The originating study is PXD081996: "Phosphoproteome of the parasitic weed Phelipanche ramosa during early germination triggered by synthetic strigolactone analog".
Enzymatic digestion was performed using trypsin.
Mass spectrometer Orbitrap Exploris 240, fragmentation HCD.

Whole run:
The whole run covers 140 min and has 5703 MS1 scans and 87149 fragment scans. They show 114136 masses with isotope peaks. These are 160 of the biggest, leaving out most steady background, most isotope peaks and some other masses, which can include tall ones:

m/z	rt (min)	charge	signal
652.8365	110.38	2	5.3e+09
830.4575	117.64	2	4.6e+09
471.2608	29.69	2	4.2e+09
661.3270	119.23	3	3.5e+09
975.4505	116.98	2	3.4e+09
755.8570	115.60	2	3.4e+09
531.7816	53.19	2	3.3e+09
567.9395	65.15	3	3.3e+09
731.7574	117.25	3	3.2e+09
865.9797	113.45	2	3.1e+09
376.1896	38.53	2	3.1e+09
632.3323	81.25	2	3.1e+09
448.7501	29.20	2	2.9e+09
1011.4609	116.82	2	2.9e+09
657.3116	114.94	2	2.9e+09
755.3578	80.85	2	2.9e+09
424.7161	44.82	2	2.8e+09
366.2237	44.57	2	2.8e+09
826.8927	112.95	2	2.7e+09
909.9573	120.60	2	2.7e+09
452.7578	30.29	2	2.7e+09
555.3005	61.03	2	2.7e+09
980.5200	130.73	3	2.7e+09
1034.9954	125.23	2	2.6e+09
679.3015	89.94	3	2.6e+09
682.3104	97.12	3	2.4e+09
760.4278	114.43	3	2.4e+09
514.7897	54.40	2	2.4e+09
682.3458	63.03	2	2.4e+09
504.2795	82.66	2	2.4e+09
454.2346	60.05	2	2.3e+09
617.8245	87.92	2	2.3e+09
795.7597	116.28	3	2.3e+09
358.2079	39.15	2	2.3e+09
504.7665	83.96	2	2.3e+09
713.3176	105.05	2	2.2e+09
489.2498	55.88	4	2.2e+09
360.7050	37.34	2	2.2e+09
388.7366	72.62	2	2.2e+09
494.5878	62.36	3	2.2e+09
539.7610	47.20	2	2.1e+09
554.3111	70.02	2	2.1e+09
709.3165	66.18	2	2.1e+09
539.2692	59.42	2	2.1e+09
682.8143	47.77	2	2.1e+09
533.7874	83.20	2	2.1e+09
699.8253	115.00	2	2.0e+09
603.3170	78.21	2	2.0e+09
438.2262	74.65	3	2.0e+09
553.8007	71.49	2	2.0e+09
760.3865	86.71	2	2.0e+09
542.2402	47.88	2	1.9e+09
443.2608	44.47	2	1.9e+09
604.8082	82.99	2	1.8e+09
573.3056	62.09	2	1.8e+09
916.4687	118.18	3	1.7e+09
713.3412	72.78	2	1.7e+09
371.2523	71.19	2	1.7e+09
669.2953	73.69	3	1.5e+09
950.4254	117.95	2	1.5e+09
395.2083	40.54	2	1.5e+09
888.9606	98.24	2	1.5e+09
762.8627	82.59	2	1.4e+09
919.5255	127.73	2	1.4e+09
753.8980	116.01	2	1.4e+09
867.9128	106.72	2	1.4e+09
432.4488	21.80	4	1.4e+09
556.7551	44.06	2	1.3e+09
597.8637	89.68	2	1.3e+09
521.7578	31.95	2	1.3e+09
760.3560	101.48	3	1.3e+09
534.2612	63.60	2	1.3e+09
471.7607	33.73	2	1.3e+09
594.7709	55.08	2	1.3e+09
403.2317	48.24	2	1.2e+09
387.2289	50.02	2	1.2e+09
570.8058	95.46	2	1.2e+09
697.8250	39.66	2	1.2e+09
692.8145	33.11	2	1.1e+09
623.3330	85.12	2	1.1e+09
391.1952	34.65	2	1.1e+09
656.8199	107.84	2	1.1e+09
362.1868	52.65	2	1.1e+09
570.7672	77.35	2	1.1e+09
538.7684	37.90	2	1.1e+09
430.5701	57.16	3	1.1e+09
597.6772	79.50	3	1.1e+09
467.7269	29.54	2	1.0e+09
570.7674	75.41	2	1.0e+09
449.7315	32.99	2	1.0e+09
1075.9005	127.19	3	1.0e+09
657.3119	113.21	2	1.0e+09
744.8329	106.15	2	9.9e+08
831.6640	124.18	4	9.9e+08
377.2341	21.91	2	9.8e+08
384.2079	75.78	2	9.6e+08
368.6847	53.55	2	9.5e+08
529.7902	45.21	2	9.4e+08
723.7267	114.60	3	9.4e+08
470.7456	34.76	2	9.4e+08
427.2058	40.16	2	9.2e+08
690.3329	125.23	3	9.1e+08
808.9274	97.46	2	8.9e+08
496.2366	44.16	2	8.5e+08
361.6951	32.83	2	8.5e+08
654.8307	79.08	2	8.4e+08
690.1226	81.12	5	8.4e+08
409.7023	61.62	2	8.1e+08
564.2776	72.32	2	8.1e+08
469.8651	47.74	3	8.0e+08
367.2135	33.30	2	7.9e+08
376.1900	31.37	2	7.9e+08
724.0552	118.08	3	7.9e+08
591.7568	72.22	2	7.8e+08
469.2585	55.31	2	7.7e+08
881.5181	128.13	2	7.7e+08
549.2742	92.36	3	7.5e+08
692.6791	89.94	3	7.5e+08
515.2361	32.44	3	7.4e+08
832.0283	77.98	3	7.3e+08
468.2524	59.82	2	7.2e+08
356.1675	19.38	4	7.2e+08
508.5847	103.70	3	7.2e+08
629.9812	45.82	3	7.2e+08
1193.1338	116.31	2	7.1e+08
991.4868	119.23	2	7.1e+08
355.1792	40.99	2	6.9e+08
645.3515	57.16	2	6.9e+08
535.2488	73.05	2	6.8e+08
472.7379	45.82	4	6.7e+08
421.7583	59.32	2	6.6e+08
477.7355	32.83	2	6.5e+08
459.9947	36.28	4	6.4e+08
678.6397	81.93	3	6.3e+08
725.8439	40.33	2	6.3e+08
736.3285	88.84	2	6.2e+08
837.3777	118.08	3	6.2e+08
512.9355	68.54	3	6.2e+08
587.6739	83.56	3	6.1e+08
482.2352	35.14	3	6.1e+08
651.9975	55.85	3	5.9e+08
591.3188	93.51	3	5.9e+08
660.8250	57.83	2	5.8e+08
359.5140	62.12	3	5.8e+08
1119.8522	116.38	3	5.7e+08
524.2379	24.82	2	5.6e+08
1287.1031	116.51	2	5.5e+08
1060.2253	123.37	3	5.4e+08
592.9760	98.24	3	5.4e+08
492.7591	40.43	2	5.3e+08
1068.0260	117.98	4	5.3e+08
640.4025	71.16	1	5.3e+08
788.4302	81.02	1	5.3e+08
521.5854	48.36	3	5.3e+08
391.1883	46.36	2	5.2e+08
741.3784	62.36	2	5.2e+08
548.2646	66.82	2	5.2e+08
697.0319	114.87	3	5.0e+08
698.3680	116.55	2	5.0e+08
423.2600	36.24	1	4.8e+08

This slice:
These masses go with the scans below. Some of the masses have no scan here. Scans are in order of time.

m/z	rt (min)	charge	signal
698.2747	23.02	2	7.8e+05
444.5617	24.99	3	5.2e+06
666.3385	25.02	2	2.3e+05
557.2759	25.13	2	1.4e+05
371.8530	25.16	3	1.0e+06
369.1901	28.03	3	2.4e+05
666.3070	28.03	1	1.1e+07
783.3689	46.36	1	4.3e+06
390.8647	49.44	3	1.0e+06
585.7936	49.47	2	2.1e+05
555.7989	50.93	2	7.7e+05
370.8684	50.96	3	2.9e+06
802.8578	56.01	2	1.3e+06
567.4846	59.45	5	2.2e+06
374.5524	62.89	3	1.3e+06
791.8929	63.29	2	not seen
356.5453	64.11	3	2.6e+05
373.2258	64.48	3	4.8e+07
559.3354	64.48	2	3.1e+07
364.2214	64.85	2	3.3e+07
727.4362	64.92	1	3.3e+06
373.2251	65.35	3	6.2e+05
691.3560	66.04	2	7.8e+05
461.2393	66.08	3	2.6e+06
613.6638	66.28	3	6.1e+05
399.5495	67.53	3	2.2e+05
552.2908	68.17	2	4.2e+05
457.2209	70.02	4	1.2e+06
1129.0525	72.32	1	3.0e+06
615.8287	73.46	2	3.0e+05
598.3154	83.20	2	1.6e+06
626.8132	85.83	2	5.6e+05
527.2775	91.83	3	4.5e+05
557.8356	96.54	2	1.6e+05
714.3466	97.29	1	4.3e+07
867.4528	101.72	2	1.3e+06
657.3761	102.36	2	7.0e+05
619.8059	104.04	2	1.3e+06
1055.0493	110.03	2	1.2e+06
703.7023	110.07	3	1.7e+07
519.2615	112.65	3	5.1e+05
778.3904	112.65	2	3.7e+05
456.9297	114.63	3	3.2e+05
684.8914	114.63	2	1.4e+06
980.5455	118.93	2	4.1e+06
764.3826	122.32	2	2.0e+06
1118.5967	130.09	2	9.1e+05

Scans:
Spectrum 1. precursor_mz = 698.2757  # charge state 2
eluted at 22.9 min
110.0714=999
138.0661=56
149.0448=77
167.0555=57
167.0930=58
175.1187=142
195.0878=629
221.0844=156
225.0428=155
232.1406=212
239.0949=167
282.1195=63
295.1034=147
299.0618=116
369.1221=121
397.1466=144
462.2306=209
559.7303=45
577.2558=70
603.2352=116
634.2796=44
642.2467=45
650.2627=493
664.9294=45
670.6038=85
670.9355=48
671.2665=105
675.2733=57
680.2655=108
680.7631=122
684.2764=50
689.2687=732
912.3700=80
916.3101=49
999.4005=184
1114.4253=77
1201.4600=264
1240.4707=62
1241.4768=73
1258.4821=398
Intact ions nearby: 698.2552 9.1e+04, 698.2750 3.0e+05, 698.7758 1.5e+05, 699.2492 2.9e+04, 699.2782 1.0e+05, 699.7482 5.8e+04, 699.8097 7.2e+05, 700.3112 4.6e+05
Possible identities:
  HGSDSDAYDSEGR: firm
Labelled peaks:
mz,ion
110.0714,immonium H
689.2687,parent-H2O++
195.0878,b2
1258.4821,y12
1201.4600,y11
232.1406,y2
999.4005,y9
397.1466,b4
175.1187,y1
912.3700,y8
1114.4253,y10
1241.4768,y12-H2O 13C
282.1195,b3
1240.4707,y12-H2O
167.0930,a2

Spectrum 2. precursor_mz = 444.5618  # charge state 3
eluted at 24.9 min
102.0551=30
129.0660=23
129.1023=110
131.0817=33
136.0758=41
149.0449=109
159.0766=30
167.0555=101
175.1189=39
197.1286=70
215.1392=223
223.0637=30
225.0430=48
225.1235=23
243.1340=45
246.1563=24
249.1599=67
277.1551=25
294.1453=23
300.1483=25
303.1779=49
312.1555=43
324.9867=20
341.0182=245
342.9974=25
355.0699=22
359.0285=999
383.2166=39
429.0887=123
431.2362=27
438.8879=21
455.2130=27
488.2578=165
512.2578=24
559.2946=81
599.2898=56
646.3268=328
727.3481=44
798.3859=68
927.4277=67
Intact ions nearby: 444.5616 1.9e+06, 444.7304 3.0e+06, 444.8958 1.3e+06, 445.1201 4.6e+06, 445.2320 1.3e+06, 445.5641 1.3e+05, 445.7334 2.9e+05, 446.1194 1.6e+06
Possible identities:
  KYIEAGASEHAR: good
Labelled peaks:
mz,ion
798.3859,y8
927.4277,y9
599.2898,y5
727.3481,y7
136.0758,immonium Y
175.1189,y1
383.2166,y3
102.0551,immonium E
455.2130,y9-H2O++
300.1483,y5++
246.1563,y2
512.2578,y4
438.8879,parent-NH3+++

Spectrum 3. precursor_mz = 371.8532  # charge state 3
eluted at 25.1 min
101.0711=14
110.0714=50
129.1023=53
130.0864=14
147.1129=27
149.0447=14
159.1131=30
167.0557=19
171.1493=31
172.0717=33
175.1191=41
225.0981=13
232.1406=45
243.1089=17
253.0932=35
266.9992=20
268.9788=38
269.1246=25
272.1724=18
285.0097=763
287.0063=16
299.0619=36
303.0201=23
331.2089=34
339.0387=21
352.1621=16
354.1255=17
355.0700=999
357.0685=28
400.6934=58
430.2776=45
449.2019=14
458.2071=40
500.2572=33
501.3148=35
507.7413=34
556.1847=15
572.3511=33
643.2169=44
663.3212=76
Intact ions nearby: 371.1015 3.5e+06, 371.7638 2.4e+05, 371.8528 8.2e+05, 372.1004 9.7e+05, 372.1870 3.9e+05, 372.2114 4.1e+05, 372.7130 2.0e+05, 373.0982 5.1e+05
Possible identities:
  VVDHYNNPR: good
Labelled peaks:
mz,ion
663.3212,y5
400.6934,y6++
110.0714,immonium H
175.1191,y1
458.2071,y7++
507.7413,y8++
500.2572,y4
171.1493,a2
272.1724,y2
449.2019,y7-H2O++

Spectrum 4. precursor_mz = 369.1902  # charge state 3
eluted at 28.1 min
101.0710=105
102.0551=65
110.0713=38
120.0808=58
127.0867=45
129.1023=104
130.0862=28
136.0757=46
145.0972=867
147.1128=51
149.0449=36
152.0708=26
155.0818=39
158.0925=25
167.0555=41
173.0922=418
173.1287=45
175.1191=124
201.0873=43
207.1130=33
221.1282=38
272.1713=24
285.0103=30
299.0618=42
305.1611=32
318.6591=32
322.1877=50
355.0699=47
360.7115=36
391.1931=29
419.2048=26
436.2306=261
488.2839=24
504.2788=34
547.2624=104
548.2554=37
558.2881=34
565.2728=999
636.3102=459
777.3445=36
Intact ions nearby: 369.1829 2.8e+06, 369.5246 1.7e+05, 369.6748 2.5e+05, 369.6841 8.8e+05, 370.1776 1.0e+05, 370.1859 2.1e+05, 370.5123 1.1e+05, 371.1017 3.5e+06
Possible identities:
  YFRANFER isolated at M+3: speculative
  YFRANEFR isolated at M+3: speculative
Labelled peaks under the best match:
mz,ion
565.2728,y4
636.3102,y5
175.1191,y1
547.2624,y4-H2O
102.0551,immonium E
120.0808,immonium F
136.0757,immonium Y
548.2554,y4-NH3
318.6591,y5++
391.1931,b6-H2O++
158.0925,y1-NH3

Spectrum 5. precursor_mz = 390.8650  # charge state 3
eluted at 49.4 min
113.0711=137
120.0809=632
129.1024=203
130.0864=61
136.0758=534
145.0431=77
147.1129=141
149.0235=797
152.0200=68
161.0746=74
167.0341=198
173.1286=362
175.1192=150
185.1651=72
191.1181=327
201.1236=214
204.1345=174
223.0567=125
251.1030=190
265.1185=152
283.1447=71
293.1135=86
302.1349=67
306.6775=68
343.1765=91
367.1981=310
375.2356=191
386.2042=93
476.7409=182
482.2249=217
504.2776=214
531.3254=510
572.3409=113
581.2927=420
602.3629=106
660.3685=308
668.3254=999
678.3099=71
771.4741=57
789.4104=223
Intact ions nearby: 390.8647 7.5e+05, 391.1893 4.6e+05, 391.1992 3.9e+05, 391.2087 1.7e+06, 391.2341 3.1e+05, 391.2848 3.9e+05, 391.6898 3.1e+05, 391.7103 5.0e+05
Possible identities:
  AFYEEEVKR: firm
Labelled peaks:
mz,ion
120.0809,immonium F
136.0758,immonium Y
531.3254,y4
191.1181,a2
660.3685,y5
789.4104,y6
476.7409,y7++
175.1192,y1
386.2042,y6-H2O++

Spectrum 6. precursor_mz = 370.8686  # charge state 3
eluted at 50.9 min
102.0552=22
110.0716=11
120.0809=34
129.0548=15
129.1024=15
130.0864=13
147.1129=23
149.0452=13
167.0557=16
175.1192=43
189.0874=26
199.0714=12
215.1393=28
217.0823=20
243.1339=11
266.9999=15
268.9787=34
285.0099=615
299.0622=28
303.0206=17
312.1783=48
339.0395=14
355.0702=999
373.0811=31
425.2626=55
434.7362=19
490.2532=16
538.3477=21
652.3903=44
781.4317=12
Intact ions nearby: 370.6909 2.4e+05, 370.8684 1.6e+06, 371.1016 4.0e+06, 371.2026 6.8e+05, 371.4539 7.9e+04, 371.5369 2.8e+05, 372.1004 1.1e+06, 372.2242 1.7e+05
Possible identities:
  IESENLLHR: good
Labelled peaks:
mz,ion
425.2626,y3
312.1783,y2
652.3903,y5
175.1192,y1
215.1393,a2
102.0552,immonium E
538.3477,y4
434.7362,y7++
490.2532,y8-H2O++
781.4317,y6
110.0716,immonium H
243.1339,b2

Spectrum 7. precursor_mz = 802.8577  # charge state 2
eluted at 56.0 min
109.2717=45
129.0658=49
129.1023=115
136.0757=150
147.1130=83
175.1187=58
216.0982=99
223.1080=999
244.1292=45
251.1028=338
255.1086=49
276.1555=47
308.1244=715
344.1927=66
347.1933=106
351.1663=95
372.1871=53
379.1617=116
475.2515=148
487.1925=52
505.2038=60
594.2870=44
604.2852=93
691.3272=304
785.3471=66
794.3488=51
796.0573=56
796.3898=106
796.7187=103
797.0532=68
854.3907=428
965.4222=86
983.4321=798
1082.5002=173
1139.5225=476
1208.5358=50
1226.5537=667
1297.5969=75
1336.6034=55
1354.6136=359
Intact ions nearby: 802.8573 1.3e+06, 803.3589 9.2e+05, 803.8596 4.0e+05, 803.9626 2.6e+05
Possible identities: unidentified

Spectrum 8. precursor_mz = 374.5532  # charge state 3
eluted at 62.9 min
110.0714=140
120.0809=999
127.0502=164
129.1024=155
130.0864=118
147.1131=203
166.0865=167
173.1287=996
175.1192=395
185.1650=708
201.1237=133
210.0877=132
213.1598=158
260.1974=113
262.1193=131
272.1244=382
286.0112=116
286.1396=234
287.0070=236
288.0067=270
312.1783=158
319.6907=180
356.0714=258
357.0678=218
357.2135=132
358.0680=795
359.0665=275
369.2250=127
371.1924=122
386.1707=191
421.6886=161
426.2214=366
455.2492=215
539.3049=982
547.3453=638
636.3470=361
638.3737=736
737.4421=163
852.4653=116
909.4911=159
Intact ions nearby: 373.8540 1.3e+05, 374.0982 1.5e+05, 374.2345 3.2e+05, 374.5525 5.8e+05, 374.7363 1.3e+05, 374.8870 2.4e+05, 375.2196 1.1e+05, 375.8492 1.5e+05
Possible identities:
  VLGDVVLNHR: firm
Labelled peaks:
mz,ion
539.3049,y4
638.3737,y5
185.1650,a2
175.1192,y1
272.1244,int. GDV
426.2214,y3
286.1396,int. LGD
455.2492,y8++
319.6907,y5++
737.4421,y6
909.4911,y8
213.1598,b2
312.1783,y2
110.0714,immonium H
369.2250,y6++
371.1924,int. GDVV
852.4653,y7

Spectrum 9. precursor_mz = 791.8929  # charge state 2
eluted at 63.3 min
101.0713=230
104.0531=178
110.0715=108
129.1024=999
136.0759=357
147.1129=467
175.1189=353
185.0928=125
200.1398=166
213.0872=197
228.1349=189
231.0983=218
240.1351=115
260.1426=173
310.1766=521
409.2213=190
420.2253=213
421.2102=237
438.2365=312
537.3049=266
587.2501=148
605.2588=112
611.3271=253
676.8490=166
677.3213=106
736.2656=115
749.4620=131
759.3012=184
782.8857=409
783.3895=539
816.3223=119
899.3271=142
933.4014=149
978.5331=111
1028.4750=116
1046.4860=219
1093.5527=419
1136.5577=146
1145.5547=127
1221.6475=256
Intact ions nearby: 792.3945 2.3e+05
Possible identities:
  ETMKDNDVLVQYK: firm
Labelled peaks:
mz,ion
129.1024,y1-H2O
783.3895,parent-NH3++
310.1766,y2
147.1129,y1
1093.5527,y9
782.8857,parent-H2O++
136.0759,immonium Y
438.2365,y3
537.3049,y4
1221.6475,y10
611.3271,y10++
421.2102,y3-NH3
101.0713,immonium Q
1046.4860,b9
231.0983,b2
420.2253,y3-H2O
213.0872,b2-H2O
228.1349,int. VQ
104.0531,immonium M
260.1426,int. MK
676.8490,y11++
200.1398,int. VQ-CO
933.4014,b8
587.2501,b5-H2O
749.4620,y6
1145.5547,b10
816.3223,b7-H2O
1028.4750,b9-H2O
605.2588,b5
978.5331,y8

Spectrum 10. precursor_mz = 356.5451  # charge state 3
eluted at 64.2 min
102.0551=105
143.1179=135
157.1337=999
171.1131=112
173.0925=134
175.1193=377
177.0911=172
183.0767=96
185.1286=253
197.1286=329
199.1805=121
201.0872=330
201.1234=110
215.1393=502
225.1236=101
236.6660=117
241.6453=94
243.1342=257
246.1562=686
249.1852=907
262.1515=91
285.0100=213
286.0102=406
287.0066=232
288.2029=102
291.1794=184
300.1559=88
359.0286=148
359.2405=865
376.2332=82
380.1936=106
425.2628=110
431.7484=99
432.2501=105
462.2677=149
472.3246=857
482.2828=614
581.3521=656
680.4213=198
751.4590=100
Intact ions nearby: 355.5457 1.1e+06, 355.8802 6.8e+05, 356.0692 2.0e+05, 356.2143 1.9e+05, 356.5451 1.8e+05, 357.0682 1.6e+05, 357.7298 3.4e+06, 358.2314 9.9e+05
Possible identities:
  LEAAVVHLGR isolated at M+3: good
Labelled peaks:
mz,ion
581.3521,y5
482.2828,y4
215.1393,a2
175.1193,y1
243.1342,b2
680.4213,y6
291.1794,y5++
102.0551,immonium E
225.1236,b2-H2O
751.4590,y7
241.6453,y4++
376.2332,y7++

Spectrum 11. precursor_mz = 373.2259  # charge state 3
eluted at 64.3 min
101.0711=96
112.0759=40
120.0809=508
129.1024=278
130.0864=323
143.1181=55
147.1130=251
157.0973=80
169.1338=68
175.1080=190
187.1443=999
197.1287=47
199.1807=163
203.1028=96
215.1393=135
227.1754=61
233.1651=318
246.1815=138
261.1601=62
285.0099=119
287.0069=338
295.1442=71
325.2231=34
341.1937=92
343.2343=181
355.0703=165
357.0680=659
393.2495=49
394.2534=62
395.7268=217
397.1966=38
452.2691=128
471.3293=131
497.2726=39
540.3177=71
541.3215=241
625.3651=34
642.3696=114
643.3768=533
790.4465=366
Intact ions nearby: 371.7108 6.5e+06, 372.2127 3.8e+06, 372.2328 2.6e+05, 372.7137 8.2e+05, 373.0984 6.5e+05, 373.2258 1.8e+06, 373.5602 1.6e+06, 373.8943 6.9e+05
Possible identities:
  TLLFGDKPVK: firm
Labelled peaks:
mz,ion
187.1443,a2
643.3768,y6
120.0809,immonium F
790.4465,y7
130.0864,y1-NH3
233.1651,int. LF-CO
129.1024,y1-H2O
147.1130,y1
395.7268,y7++
343.2343,y3
199.1807,int. LL-CO
246.1815,y2
215.1393,b2
471.3293,y4
452.2691,y8++
261.1601,int. LF
227.1754,int. LL
197.1287,b2-H2O
625.3651,y6-H2O
325.2231,y3-H2O

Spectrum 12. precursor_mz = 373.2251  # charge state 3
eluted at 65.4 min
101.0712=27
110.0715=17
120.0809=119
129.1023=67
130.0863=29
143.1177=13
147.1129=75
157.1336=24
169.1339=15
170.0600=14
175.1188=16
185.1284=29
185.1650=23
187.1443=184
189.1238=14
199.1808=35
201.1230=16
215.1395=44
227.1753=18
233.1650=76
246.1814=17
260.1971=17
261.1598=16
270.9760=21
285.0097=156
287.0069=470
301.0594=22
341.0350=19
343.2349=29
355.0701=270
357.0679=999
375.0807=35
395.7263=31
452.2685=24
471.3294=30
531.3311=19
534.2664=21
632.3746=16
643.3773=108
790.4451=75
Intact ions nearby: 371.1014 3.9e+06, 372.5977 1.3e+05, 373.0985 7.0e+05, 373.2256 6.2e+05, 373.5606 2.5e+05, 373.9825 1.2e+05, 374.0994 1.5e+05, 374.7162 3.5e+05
The same precursor as scan 11. The peaks in common include that scan's y1, y2, y3, y4, y6, y7, y7++ and y8++.
Possible identities:
  TLLFGDKPVK: firm
Labelled peaks:
mz,ion
187.1443,a2
120.0809,immonium F
643.3773,y6
147.1129,y1
790.4451,y7
129.1023,y1-H2O
215.1395,b2
395.7263,y7++
471.3294,y4
343.2349,y3
130.0863,y1-NH3
452.2685,y8++
246.1814,y2

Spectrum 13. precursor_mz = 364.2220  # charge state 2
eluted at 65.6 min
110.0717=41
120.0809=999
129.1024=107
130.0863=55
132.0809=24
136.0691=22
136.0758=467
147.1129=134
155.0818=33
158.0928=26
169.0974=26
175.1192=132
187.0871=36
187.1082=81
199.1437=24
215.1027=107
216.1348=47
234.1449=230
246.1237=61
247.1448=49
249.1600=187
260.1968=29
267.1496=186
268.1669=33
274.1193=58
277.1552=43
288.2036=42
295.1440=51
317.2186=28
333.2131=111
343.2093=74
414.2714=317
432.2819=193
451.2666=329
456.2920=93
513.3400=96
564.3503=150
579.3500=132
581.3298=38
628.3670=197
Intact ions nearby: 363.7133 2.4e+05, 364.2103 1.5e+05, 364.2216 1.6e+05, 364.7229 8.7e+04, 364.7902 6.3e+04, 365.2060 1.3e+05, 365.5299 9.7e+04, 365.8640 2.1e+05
Possible identities:
  VDVPGIK: firm
Labelled peaks:
mz,ion
414.2714,y4
628.3670,y6
147.1129,y1
215.1027,b2
129.1024,y1-H2O
513.3400,y5
187.1082,a2
130.0863,y1-NH3
581.3298,b6
268.1669,int. PGI
260.1968,y2
317.2186,y3

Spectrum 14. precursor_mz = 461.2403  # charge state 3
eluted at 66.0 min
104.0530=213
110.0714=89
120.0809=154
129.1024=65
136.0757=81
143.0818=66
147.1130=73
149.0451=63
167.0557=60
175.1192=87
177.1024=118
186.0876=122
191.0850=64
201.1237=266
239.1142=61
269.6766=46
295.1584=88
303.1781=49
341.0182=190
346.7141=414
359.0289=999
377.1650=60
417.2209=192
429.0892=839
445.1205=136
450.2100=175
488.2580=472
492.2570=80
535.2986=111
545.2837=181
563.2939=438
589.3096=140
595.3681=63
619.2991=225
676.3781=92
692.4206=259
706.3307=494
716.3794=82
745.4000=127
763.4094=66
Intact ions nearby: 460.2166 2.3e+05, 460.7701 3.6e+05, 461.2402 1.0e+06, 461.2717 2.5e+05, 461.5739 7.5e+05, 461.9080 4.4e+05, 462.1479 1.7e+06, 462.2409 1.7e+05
Possible identities:
  HTGPGLLSMANAGR: firm
Labelled peaks:
mz,ion
706.3307,y7
488.2580,y5
563.2939,b6
619.2991,y6
104.0530,immonium M
417.2209,y4
545.2837,b6-H2O
450.2100,b5
745.4000,b8-H2O
535.2986,a6
676.3781,b7
110.0714,immonium H
175.1192,y1
763.4094,b8
239.1142,b2
303.1781,y3

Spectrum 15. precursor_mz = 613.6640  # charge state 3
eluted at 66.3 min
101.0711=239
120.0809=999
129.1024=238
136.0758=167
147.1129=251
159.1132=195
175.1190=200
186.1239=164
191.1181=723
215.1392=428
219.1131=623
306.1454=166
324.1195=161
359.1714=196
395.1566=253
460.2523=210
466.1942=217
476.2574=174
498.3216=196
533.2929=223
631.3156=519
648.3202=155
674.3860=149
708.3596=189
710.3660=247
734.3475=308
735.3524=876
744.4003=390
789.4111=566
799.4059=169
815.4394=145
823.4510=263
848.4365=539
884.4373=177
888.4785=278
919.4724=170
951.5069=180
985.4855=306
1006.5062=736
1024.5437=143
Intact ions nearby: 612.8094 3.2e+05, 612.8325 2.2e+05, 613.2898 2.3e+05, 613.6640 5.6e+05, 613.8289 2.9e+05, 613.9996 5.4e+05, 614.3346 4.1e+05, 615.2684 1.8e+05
Possible identities:
  KAHLMEIQINGGTIADK: good
Labelled peaks:
mz,ion
888.4785,y9
823.4510,b7
147.1129,y1
710.3660,b6
101.0711,immonium Q
129.1024,y1-H2O
951.5069,b8
476.2574,b8++

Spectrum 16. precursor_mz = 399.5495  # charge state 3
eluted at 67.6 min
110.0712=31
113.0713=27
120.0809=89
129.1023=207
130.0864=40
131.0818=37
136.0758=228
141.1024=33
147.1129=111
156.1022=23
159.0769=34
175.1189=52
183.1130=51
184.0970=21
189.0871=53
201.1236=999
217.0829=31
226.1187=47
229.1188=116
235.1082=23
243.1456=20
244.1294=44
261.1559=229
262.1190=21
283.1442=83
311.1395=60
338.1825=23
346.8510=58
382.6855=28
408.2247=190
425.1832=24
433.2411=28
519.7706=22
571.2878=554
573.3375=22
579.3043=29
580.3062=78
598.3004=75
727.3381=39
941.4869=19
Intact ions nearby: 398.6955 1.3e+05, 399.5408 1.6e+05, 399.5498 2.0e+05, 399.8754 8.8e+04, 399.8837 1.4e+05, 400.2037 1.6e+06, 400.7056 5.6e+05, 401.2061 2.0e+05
Possible identities:
  LDLKEPYYR: good
Labelled peaks:
mz,ion
201.1236,a2
136.0758,immonium Y
229.1188,b2
598.3004,y4
175.1189,y1
727.3381,y5
338.1825,y2

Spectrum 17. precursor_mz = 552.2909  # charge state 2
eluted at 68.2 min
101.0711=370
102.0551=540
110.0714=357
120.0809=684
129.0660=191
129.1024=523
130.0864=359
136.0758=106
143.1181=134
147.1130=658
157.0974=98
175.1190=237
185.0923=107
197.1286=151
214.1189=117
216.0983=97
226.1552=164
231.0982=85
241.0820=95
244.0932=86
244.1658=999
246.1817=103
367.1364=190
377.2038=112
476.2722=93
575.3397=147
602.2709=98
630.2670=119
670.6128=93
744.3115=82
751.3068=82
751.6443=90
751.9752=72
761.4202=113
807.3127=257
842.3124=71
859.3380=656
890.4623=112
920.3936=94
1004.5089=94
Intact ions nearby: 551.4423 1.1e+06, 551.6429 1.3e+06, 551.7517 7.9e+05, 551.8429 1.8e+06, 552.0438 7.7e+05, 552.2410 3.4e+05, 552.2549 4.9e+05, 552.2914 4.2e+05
Possible identities:
  VNEWVVTEK: firm
Labelled peaks:
mz,ion
147.1130,y1
102.0551,immonium E
129.1024,y1-H2O
130.0864,y1-NH3
575.3397,y5
214.1189,b2
761.4202,y6
377.2038,y3
890.4623,y7
1004.5089,y8
476.2722,y4

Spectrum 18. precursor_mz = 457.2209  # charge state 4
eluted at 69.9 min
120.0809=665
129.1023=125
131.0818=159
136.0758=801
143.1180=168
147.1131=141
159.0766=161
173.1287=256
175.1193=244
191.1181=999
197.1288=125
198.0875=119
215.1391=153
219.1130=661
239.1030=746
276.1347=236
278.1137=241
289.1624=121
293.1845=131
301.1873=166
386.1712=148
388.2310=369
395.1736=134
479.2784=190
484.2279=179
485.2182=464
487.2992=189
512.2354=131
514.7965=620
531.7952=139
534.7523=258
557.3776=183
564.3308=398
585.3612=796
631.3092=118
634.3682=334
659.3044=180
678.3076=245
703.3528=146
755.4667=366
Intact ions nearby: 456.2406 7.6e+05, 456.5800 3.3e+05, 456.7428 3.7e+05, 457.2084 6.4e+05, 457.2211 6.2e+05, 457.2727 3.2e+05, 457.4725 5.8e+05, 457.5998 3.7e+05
Possible identities:
  LPDDAFVVYQGHHGDR: good
Labelled peaks:
mz,ion
136.0758,immonium Y
120.0809,immonium F
485.2182,y8++
534.7523,y9++
678.3076,y6
175.1193,y1
659.3044,b6
484.2279,y4
395.1736,y7-NH3++
512.2354,b5
631.3092,a6

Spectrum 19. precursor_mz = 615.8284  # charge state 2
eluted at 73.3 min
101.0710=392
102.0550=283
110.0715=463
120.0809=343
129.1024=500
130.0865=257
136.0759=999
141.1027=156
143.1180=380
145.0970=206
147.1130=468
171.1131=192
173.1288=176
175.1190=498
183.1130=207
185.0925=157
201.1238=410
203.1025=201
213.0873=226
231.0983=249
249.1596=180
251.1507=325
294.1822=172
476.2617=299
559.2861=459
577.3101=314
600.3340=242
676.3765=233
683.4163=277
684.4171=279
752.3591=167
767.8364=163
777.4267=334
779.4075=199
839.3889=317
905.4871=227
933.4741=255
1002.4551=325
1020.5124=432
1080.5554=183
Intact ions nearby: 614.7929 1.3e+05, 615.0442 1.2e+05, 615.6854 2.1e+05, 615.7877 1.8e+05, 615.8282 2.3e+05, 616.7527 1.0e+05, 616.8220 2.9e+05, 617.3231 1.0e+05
Possible identities:
  LPDQTVTPGFR: firm
Labelled peaks:
mz,ion
175.1190,y1
559.2861,y10++
1020.5124,y9
101.0710,immonium Q
120.0809,immonium F
777.4267,y7
577.3101,y5
476.2617,y4
676.3765,y6
905.4871,y8

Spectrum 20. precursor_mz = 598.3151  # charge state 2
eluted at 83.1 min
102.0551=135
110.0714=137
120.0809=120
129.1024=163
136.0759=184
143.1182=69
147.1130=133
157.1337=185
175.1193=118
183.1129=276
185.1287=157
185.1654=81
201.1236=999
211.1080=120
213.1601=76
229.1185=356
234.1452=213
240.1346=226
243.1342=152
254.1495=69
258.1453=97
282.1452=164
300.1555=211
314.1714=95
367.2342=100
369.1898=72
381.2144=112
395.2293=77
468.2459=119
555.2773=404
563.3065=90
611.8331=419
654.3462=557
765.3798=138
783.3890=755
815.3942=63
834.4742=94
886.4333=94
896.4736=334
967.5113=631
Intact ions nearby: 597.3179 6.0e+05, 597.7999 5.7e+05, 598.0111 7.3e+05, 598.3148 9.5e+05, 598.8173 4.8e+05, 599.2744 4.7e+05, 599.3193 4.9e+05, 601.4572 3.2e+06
Possible identities:
  EVAIEVSSFSK: firm
Labelled peaks:
mz,ion
201.1236,a2
783.3890,y7
967.5113,y9
654.3462,y6
555.2773,y5
229.1185,b2
896.4736,y8
234.1452,y2
300.1555,b3
157.1337,int. AI-CO
282.1452,b3-H2O
129.1024,y1-H2O
185.1287,int. AI
243.1342,int. IE
765.3798,y7-H2O
102.0551,a1
147.1130,y1
211.1080,b2-H2O
120.0809,immonium F
468.2459,y4
381.2144,y3
314.1714,int. AIE
395.2293,b4-H2O

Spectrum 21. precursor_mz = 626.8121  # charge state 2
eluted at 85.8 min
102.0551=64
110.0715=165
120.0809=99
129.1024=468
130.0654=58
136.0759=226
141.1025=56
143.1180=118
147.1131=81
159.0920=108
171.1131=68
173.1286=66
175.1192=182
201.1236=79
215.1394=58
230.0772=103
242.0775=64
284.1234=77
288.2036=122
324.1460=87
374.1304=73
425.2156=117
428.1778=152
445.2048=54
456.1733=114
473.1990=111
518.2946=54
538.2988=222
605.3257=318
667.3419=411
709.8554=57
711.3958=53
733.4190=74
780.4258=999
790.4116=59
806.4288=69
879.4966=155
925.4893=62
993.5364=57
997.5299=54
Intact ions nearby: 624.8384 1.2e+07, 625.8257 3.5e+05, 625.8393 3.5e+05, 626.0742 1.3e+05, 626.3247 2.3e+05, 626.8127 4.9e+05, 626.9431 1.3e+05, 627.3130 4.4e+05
Possible identities:
  GSDNVIEIYSR: fair
  GSDNIVEIYSR: speculative
Labelled peaks under the best match:
mz,ion
780.4258,y6
667.3419,y5
136.0759,immonium Y
538.2988,y4
175.1192,y1
879.4966,y7
425.2156,y3
456.1733,b5-NH3
473.1990,b5
230.0772,int. DN
374.1304,b4
242.0775,b3-H2O
102.0551,immonium E
993.5364,y8
445.2048,a5

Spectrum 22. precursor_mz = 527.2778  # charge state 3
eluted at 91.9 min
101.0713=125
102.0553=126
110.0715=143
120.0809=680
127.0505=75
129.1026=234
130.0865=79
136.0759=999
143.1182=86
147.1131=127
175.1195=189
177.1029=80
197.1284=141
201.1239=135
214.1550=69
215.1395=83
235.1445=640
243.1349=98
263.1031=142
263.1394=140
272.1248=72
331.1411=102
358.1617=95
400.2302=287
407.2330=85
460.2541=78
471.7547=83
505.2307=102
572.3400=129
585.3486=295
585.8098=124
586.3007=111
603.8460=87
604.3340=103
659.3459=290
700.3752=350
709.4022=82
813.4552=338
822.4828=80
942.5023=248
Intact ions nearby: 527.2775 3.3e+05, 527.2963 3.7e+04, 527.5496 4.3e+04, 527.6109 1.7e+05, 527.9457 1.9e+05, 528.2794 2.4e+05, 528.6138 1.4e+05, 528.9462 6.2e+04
Possible identities: no reliable match

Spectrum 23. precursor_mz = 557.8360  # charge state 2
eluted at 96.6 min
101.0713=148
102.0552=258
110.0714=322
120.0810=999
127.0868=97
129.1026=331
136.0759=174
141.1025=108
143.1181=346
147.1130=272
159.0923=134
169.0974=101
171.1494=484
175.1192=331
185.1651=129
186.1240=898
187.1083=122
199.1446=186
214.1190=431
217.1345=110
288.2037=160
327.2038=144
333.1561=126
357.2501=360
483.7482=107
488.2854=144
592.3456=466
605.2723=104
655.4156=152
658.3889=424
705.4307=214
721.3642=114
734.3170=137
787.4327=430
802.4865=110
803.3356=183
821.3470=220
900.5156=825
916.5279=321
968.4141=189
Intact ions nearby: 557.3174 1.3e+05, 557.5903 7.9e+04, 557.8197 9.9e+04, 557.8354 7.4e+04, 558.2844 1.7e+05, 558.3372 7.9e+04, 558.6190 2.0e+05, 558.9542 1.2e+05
Possible identities:
  VVNFANLPIK: good
Labelled peaks:
mz,ion
120.0810,immonium F
171.1494,a2
357.2501,y3
129.1026,y1-H2O
916.5279,y8
147.1130,y1
199.1446,b2
655.4156,y6
333.1561,int. NFA
802.4865,y7

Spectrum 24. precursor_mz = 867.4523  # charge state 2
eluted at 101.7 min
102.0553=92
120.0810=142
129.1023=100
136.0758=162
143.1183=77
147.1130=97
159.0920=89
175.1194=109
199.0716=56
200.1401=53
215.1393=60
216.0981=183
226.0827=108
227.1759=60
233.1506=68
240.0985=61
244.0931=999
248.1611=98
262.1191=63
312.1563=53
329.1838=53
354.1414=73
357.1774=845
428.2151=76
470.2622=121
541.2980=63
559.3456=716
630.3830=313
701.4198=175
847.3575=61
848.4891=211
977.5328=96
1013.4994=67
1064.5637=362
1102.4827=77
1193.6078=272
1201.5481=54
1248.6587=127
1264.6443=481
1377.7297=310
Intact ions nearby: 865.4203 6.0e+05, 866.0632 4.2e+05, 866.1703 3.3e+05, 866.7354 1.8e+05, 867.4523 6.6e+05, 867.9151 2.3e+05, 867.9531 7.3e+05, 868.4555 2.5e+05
Possible identities:
  NEILAESEFAAPTITK: firm
Labelled peaks:
mz,ion
244.0931,b2
357.1774,b3
559.3456,y5
1264.6443,y12
1064.5637,y10
630.3830,y6
1377.7297,y13
1193.6078,y11
848.4891,y8
216.0981,a2
701.4198,y7
120.0810,immonium F
470.2622,b4
226.0827,b2-H2O
129.1023,y1-H2O
248.1611,y2
147.1130,y1
977.5328,y9
102.0553,immonium E
541.2980,b5
215.1393,int. TI
227.1759,int. IL
329.1838,a3

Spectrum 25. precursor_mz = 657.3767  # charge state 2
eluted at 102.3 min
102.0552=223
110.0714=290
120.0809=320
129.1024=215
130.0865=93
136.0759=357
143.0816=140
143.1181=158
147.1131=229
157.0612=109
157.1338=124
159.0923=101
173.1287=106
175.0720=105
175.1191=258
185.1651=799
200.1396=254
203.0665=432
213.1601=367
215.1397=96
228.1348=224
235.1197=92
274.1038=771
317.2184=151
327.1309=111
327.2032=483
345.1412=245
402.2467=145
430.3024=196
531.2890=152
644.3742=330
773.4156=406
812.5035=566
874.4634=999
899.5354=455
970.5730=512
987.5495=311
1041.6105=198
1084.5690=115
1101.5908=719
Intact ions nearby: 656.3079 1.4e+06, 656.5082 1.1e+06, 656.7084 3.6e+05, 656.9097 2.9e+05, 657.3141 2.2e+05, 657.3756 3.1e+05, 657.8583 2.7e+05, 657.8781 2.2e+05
Possible identities:
  VLNLTEIELNR: firm
Labelled peaks:
mz,ion
874.4634,y7
185.1651,a2
1101.5908,y9
327.2032,b3
773.4156,y6
213.1601,b2
644.3742,y5
987.5495,y8
175.1191,y1
200.1396,int. LN-CO
228.1348,int. LN
102.0552,immonium E
531.2890,y4
402.2467,y3
1084.5690,y9-NH3
215.1397,int. LT

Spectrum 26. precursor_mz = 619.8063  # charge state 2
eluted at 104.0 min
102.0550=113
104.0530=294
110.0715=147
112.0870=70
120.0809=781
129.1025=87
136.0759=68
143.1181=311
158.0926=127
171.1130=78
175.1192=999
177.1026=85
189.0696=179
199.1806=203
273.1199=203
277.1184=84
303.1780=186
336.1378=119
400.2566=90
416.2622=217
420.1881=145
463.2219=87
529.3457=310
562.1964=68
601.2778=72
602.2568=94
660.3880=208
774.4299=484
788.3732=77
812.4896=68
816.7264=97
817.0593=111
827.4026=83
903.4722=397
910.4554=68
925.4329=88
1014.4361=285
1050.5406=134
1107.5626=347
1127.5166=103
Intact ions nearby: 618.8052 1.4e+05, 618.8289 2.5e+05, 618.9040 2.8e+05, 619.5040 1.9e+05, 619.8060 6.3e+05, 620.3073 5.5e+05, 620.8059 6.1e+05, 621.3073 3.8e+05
Possible identities:
  MGFENMLIQR: firm
Labelled peaks:
mz,ion
175.1192,y1
120.0809,immonium F
774.4299,y6
903.4722,y7
1107.5626,y9
529.3457,y4
104.0530,immonium M
416.2622,y3
660.3880,y5
303.1780,y2
189.0696,b2
1050.5406,y8
158.0926,y1-NH3
336.1378,b3
102.0550,immonium E
277.1184,int. FE
112.0870,immonium R-NH3
562.1964,b5-NH3

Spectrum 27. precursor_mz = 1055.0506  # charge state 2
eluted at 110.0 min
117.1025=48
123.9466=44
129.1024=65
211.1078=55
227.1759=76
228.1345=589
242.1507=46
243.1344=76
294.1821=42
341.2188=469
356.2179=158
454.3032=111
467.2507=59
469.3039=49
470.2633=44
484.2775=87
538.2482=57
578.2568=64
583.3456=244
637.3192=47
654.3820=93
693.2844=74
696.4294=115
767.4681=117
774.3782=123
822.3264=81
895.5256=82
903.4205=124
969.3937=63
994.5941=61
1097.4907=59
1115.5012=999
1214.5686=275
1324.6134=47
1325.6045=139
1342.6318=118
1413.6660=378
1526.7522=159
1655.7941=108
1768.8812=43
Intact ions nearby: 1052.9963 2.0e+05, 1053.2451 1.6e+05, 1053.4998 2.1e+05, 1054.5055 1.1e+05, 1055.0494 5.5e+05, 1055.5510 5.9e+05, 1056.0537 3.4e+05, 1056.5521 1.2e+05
Possible identities:
  VQLLEIAQVPDEHVN[Deamidated]EFK: good
Labelled peaks:
mz,ion
1115.5012,y9
228.1345,b2
341.2188,b3
1413.6660,y12
1214.5686,y10
583.3456,b5
1526.7522,y13
356.2179,int. LLE
1325.6045,y11-NH3
903.4205,y7
774.3782,y6
1342.6318,y11
767.4681,b7
696.4294,b6
454.3032,b4
1655.7941,y14
484.2775,int. QLLE
895.5256,b8
227.1759,int. LL
243.1344,int. LE
693.2844,int. PDEHVN[Deamidated]
129.1024,y1-H2O
578.2568,int. PDEHV
994.5941,b9
1097.4907,y9-H2O
538.2482,y4
211.1078,b2-NH3
469.3039,int. LLEI
637.3192,y5
1324.6134,y11-H2O
242.1507,int. QL
1768.8812,y15
294.1821,y2

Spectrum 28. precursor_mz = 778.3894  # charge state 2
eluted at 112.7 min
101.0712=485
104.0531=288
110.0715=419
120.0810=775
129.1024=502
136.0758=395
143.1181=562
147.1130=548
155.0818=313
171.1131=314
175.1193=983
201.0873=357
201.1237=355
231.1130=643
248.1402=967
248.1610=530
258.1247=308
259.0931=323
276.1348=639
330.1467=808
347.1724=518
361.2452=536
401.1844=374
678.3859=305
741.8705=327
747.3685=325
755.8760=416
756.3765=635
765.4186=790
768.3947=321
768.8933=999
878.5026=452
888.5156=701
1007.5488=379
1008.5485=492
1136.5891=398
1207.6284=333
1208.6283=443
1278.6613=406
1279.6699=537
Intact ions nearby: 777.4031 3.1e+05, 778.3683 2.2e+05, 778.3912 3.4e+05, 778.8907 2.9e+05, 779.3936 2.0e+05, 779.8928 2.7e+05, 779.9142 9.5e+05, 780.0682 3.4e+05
Possible identities:
  EFAAEEISSMVLTK isolated at M+1: firm
Labelled peaks:
mz,ion
330.1467,b3-H2O
765.4186,y7
120.0810,immonium F
147.1130,y1
1279.6699,y12 13C
361.2452,y3
248.1610,y2
129.1024,y1-H2O
1008.5485,y9 13C
878.5026,y8
1208.6283,y11 13C
1278.6613,y12
1136.5891,y10
1007.5488,y9
401.1844,b4-H2O
1207.6284,y11
678.3859,y6
104.0531,immonium M

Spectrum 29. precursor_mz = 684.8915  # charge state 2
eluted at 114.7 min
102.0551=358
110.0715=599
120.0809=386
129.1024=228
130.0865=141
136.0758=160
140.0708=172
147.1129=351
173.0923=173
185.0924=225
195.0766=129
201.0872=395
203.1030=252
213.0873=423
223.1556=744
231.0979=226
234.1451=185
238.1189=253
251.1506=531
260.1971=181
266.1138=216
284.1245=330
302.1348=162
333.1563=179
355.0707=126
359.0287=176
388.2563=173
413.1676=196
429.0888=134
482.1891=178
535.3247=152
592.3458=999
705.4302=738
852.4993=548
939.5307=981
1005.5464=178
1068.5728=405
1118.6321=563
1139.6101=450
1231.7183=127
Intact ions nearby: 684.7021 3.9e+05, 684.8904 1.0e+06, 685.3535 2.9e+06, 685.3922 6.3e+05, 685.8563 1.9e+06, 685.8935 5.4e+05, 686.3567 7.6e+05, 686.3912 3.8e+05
Possible identities:
  HILDTIVETLSK: good
Labelled peaks:
mz,ion
223.1556,a2
110.0715,immonium H
1118.6321,y10
251.1506,b2
102.0551,immonium E
147.1129,y1
129.1024,y1-H2O
234.1451,y2
1005.5464,y9
130.0865,y1-NH3
1231.7183,y11

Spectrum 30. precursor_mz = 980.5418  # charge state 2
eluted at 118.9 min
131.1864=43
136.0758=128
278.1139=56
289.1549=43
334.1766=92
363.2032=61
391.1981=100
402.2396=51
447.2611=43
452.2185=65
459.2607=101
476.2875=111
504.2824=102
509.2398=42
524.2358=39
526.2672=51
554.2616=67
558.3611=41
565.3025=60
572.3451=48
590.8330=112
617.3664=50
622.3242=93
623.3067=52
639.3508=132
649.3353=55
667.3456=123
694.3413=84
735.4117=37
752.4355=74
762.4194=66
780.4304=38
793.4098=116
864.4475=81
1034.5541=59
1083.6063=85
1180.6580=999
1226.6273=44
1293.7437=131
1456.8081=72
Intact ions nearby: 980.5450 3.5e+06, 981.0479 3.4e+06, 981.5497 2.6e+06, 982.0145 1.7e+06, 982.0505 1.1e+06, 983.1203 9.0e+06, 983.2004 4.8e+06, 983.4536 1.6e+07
Possible identities: no confident match

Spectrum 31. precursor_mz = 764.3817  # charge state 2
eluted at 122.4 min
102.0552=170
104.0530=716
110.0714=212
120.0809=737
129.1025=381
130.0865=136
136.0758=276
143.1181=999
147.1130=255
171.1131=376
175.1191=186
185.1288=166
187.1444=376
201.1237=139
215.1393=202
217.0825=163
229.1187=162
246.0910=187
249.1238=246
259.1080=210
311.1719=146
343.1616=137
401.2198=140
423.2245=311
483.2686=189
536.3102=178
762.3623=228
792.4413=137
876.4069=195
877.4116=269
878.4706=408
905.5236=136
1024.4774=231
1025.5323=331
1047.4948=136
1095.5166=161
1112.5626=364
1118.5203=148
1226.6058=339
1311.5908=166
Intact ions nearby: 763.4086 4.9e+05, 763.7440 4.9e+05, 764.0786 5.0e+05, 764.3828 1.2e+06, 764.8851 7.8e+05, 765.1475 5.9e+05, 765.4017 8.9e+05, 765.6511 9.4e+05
Possible identities:
  GIMNSFINDIFEK: firm
Labelled peaks:
mz,ion
143.1181,a2
120.0809,immonium F
104.0530,immonium M
878.4706,y7
129.1025,y1-H2O
171.1131,b2
1112.5626,y9
1226.6058,y10
1025.5323,y8
423.2245,y3
147.1130,y1
246.0910,int. MN
536.3102,y4
102.0552,immonium E
229.1187,int. DI
201.1237,int. DI-CO
343.1616,int. IND
130.0865,y1-NH3

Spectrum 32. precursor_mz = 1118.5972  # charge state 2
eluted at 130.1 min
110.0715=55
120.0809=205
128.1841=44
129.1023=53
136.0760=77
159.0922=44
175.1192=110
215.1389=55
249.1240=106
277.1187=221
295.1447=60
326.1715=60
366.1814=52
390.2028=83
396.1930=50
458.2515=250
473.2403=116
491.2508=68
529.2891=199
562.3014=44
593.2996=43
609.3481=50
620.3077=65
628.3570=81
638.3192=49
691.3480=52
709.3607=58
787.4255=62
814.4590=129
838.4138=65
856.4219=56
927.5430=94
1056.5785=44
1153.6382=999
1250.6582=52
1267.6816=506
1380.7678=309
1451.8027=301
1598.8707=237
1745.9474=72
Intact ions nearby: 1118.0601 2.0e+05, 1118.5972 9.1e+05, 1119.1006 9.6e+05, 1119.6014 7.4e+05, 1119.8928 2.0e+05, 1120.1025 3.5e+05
Possible identities:
  FELTFFALNPELSVVAPWR: firm
Labelled peaks:
mz,ion
1153.6382,y10
1267.6816,y11
1380.7678,y12
1451.8027,y13
458.2515,y3
1598.8707,y14
277.1187,b2
120.0809,immonium F
529.2891,y4
814.4590,y7
473.2403,b4-H2O
175.1192,y1
249.1240,a2
927.5430,y8
390.2028,b3
628.3570,y5
1745.9474,y15
491.2508,b4
620.3077,b5-H2O
838.4138,b7-H2O
295.1447,int. FF
856.4219,b7
215.1389,int. LT
1250.6582,y11-NH3
366.1814,int. FFA
396.1930,int. TFF
638.3192,b5
1056.5785,y9
159.0922,immonium W

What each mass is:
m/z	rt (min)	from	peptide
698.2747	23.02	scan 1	HGSDSDAYDSEGR
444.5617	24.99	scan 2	KYIEAGASEHAR
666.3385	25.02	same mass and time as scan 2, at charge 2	KYIEAGASEHAR
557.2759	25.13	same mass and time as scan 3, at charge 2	VVDHYNNPR
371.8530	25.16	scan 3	VVDHYNNPR
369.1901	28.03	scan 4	YFRANFER isolated at M+3 (only a guess)
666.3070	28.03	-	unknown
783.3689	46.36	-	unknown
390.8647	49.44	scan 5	AFYEEEVKR
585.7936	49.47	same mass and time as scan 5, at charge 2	AFYEEEVKR
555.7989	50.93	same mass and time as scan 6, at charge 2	IESENLLHR
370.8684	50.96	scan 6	IESENLLHR
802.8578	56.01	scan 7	unknown
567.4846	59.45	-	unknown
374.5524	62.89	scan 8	VLGDVVLNHR
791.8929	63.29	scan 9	ETMKDNDVLVQYK
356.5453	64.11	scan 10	LEAAVVHLGR isolated at M+3
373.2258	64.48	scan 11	TLLFGDKPVK
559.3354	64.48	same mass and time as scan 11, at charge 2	TLLFGDKPVK
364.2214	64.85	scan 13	VDVPGIK
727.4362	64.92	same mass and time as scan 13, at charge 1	VDVPGIK
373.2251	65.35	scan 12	TLLFGDKPVK
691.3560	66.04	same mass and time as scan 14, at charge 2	HTGPGLLSMANAGR
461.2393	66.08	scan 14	HTGPGLLSMANAGR
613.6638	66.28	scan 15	KAHLMEIQINGGTIADK
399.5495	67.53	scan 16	LDLKEPYYR
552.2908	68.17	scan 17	VNEWVVTEK
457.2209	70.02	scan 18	LPDDAFVVYQGHHGDR
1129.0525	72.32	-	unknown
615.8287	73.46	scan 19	LPDQTVTPGFR
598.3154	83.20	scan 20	EVAIEVSSFSK
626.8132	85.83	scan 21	GSDNVIEIYSR (uncertain)
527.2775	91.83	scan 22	unknown
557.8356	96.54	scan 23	VVNFANLPIK
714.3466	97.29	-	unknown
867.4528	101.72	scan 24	NEILAESEFAAPTITK
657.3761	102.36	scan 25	VLNLTEIELNR
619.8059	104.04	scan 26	MGFENMLIQR
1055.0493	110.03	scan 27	VQLLEIAQVPDEHVN[Deamidated]EFK
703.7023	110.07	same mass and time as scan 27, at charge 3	VQLLEIAQVPDEHVN[Deamidated]EFK
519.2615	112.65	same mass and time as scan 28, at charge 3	EFAAEEISSMVLTK isolated at M+1
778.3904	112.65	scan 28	EFAAEEISSMVLTK isolated at M+1
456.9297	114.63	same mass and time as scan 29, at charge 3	HILDTIVETLSK
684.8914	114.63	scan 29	HILDTIVETLSK
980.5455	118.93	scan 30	unknown
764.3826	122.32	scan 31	GIMNSFINDIFEK
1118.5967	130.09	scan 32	FELTFFALNPELSVVAPWR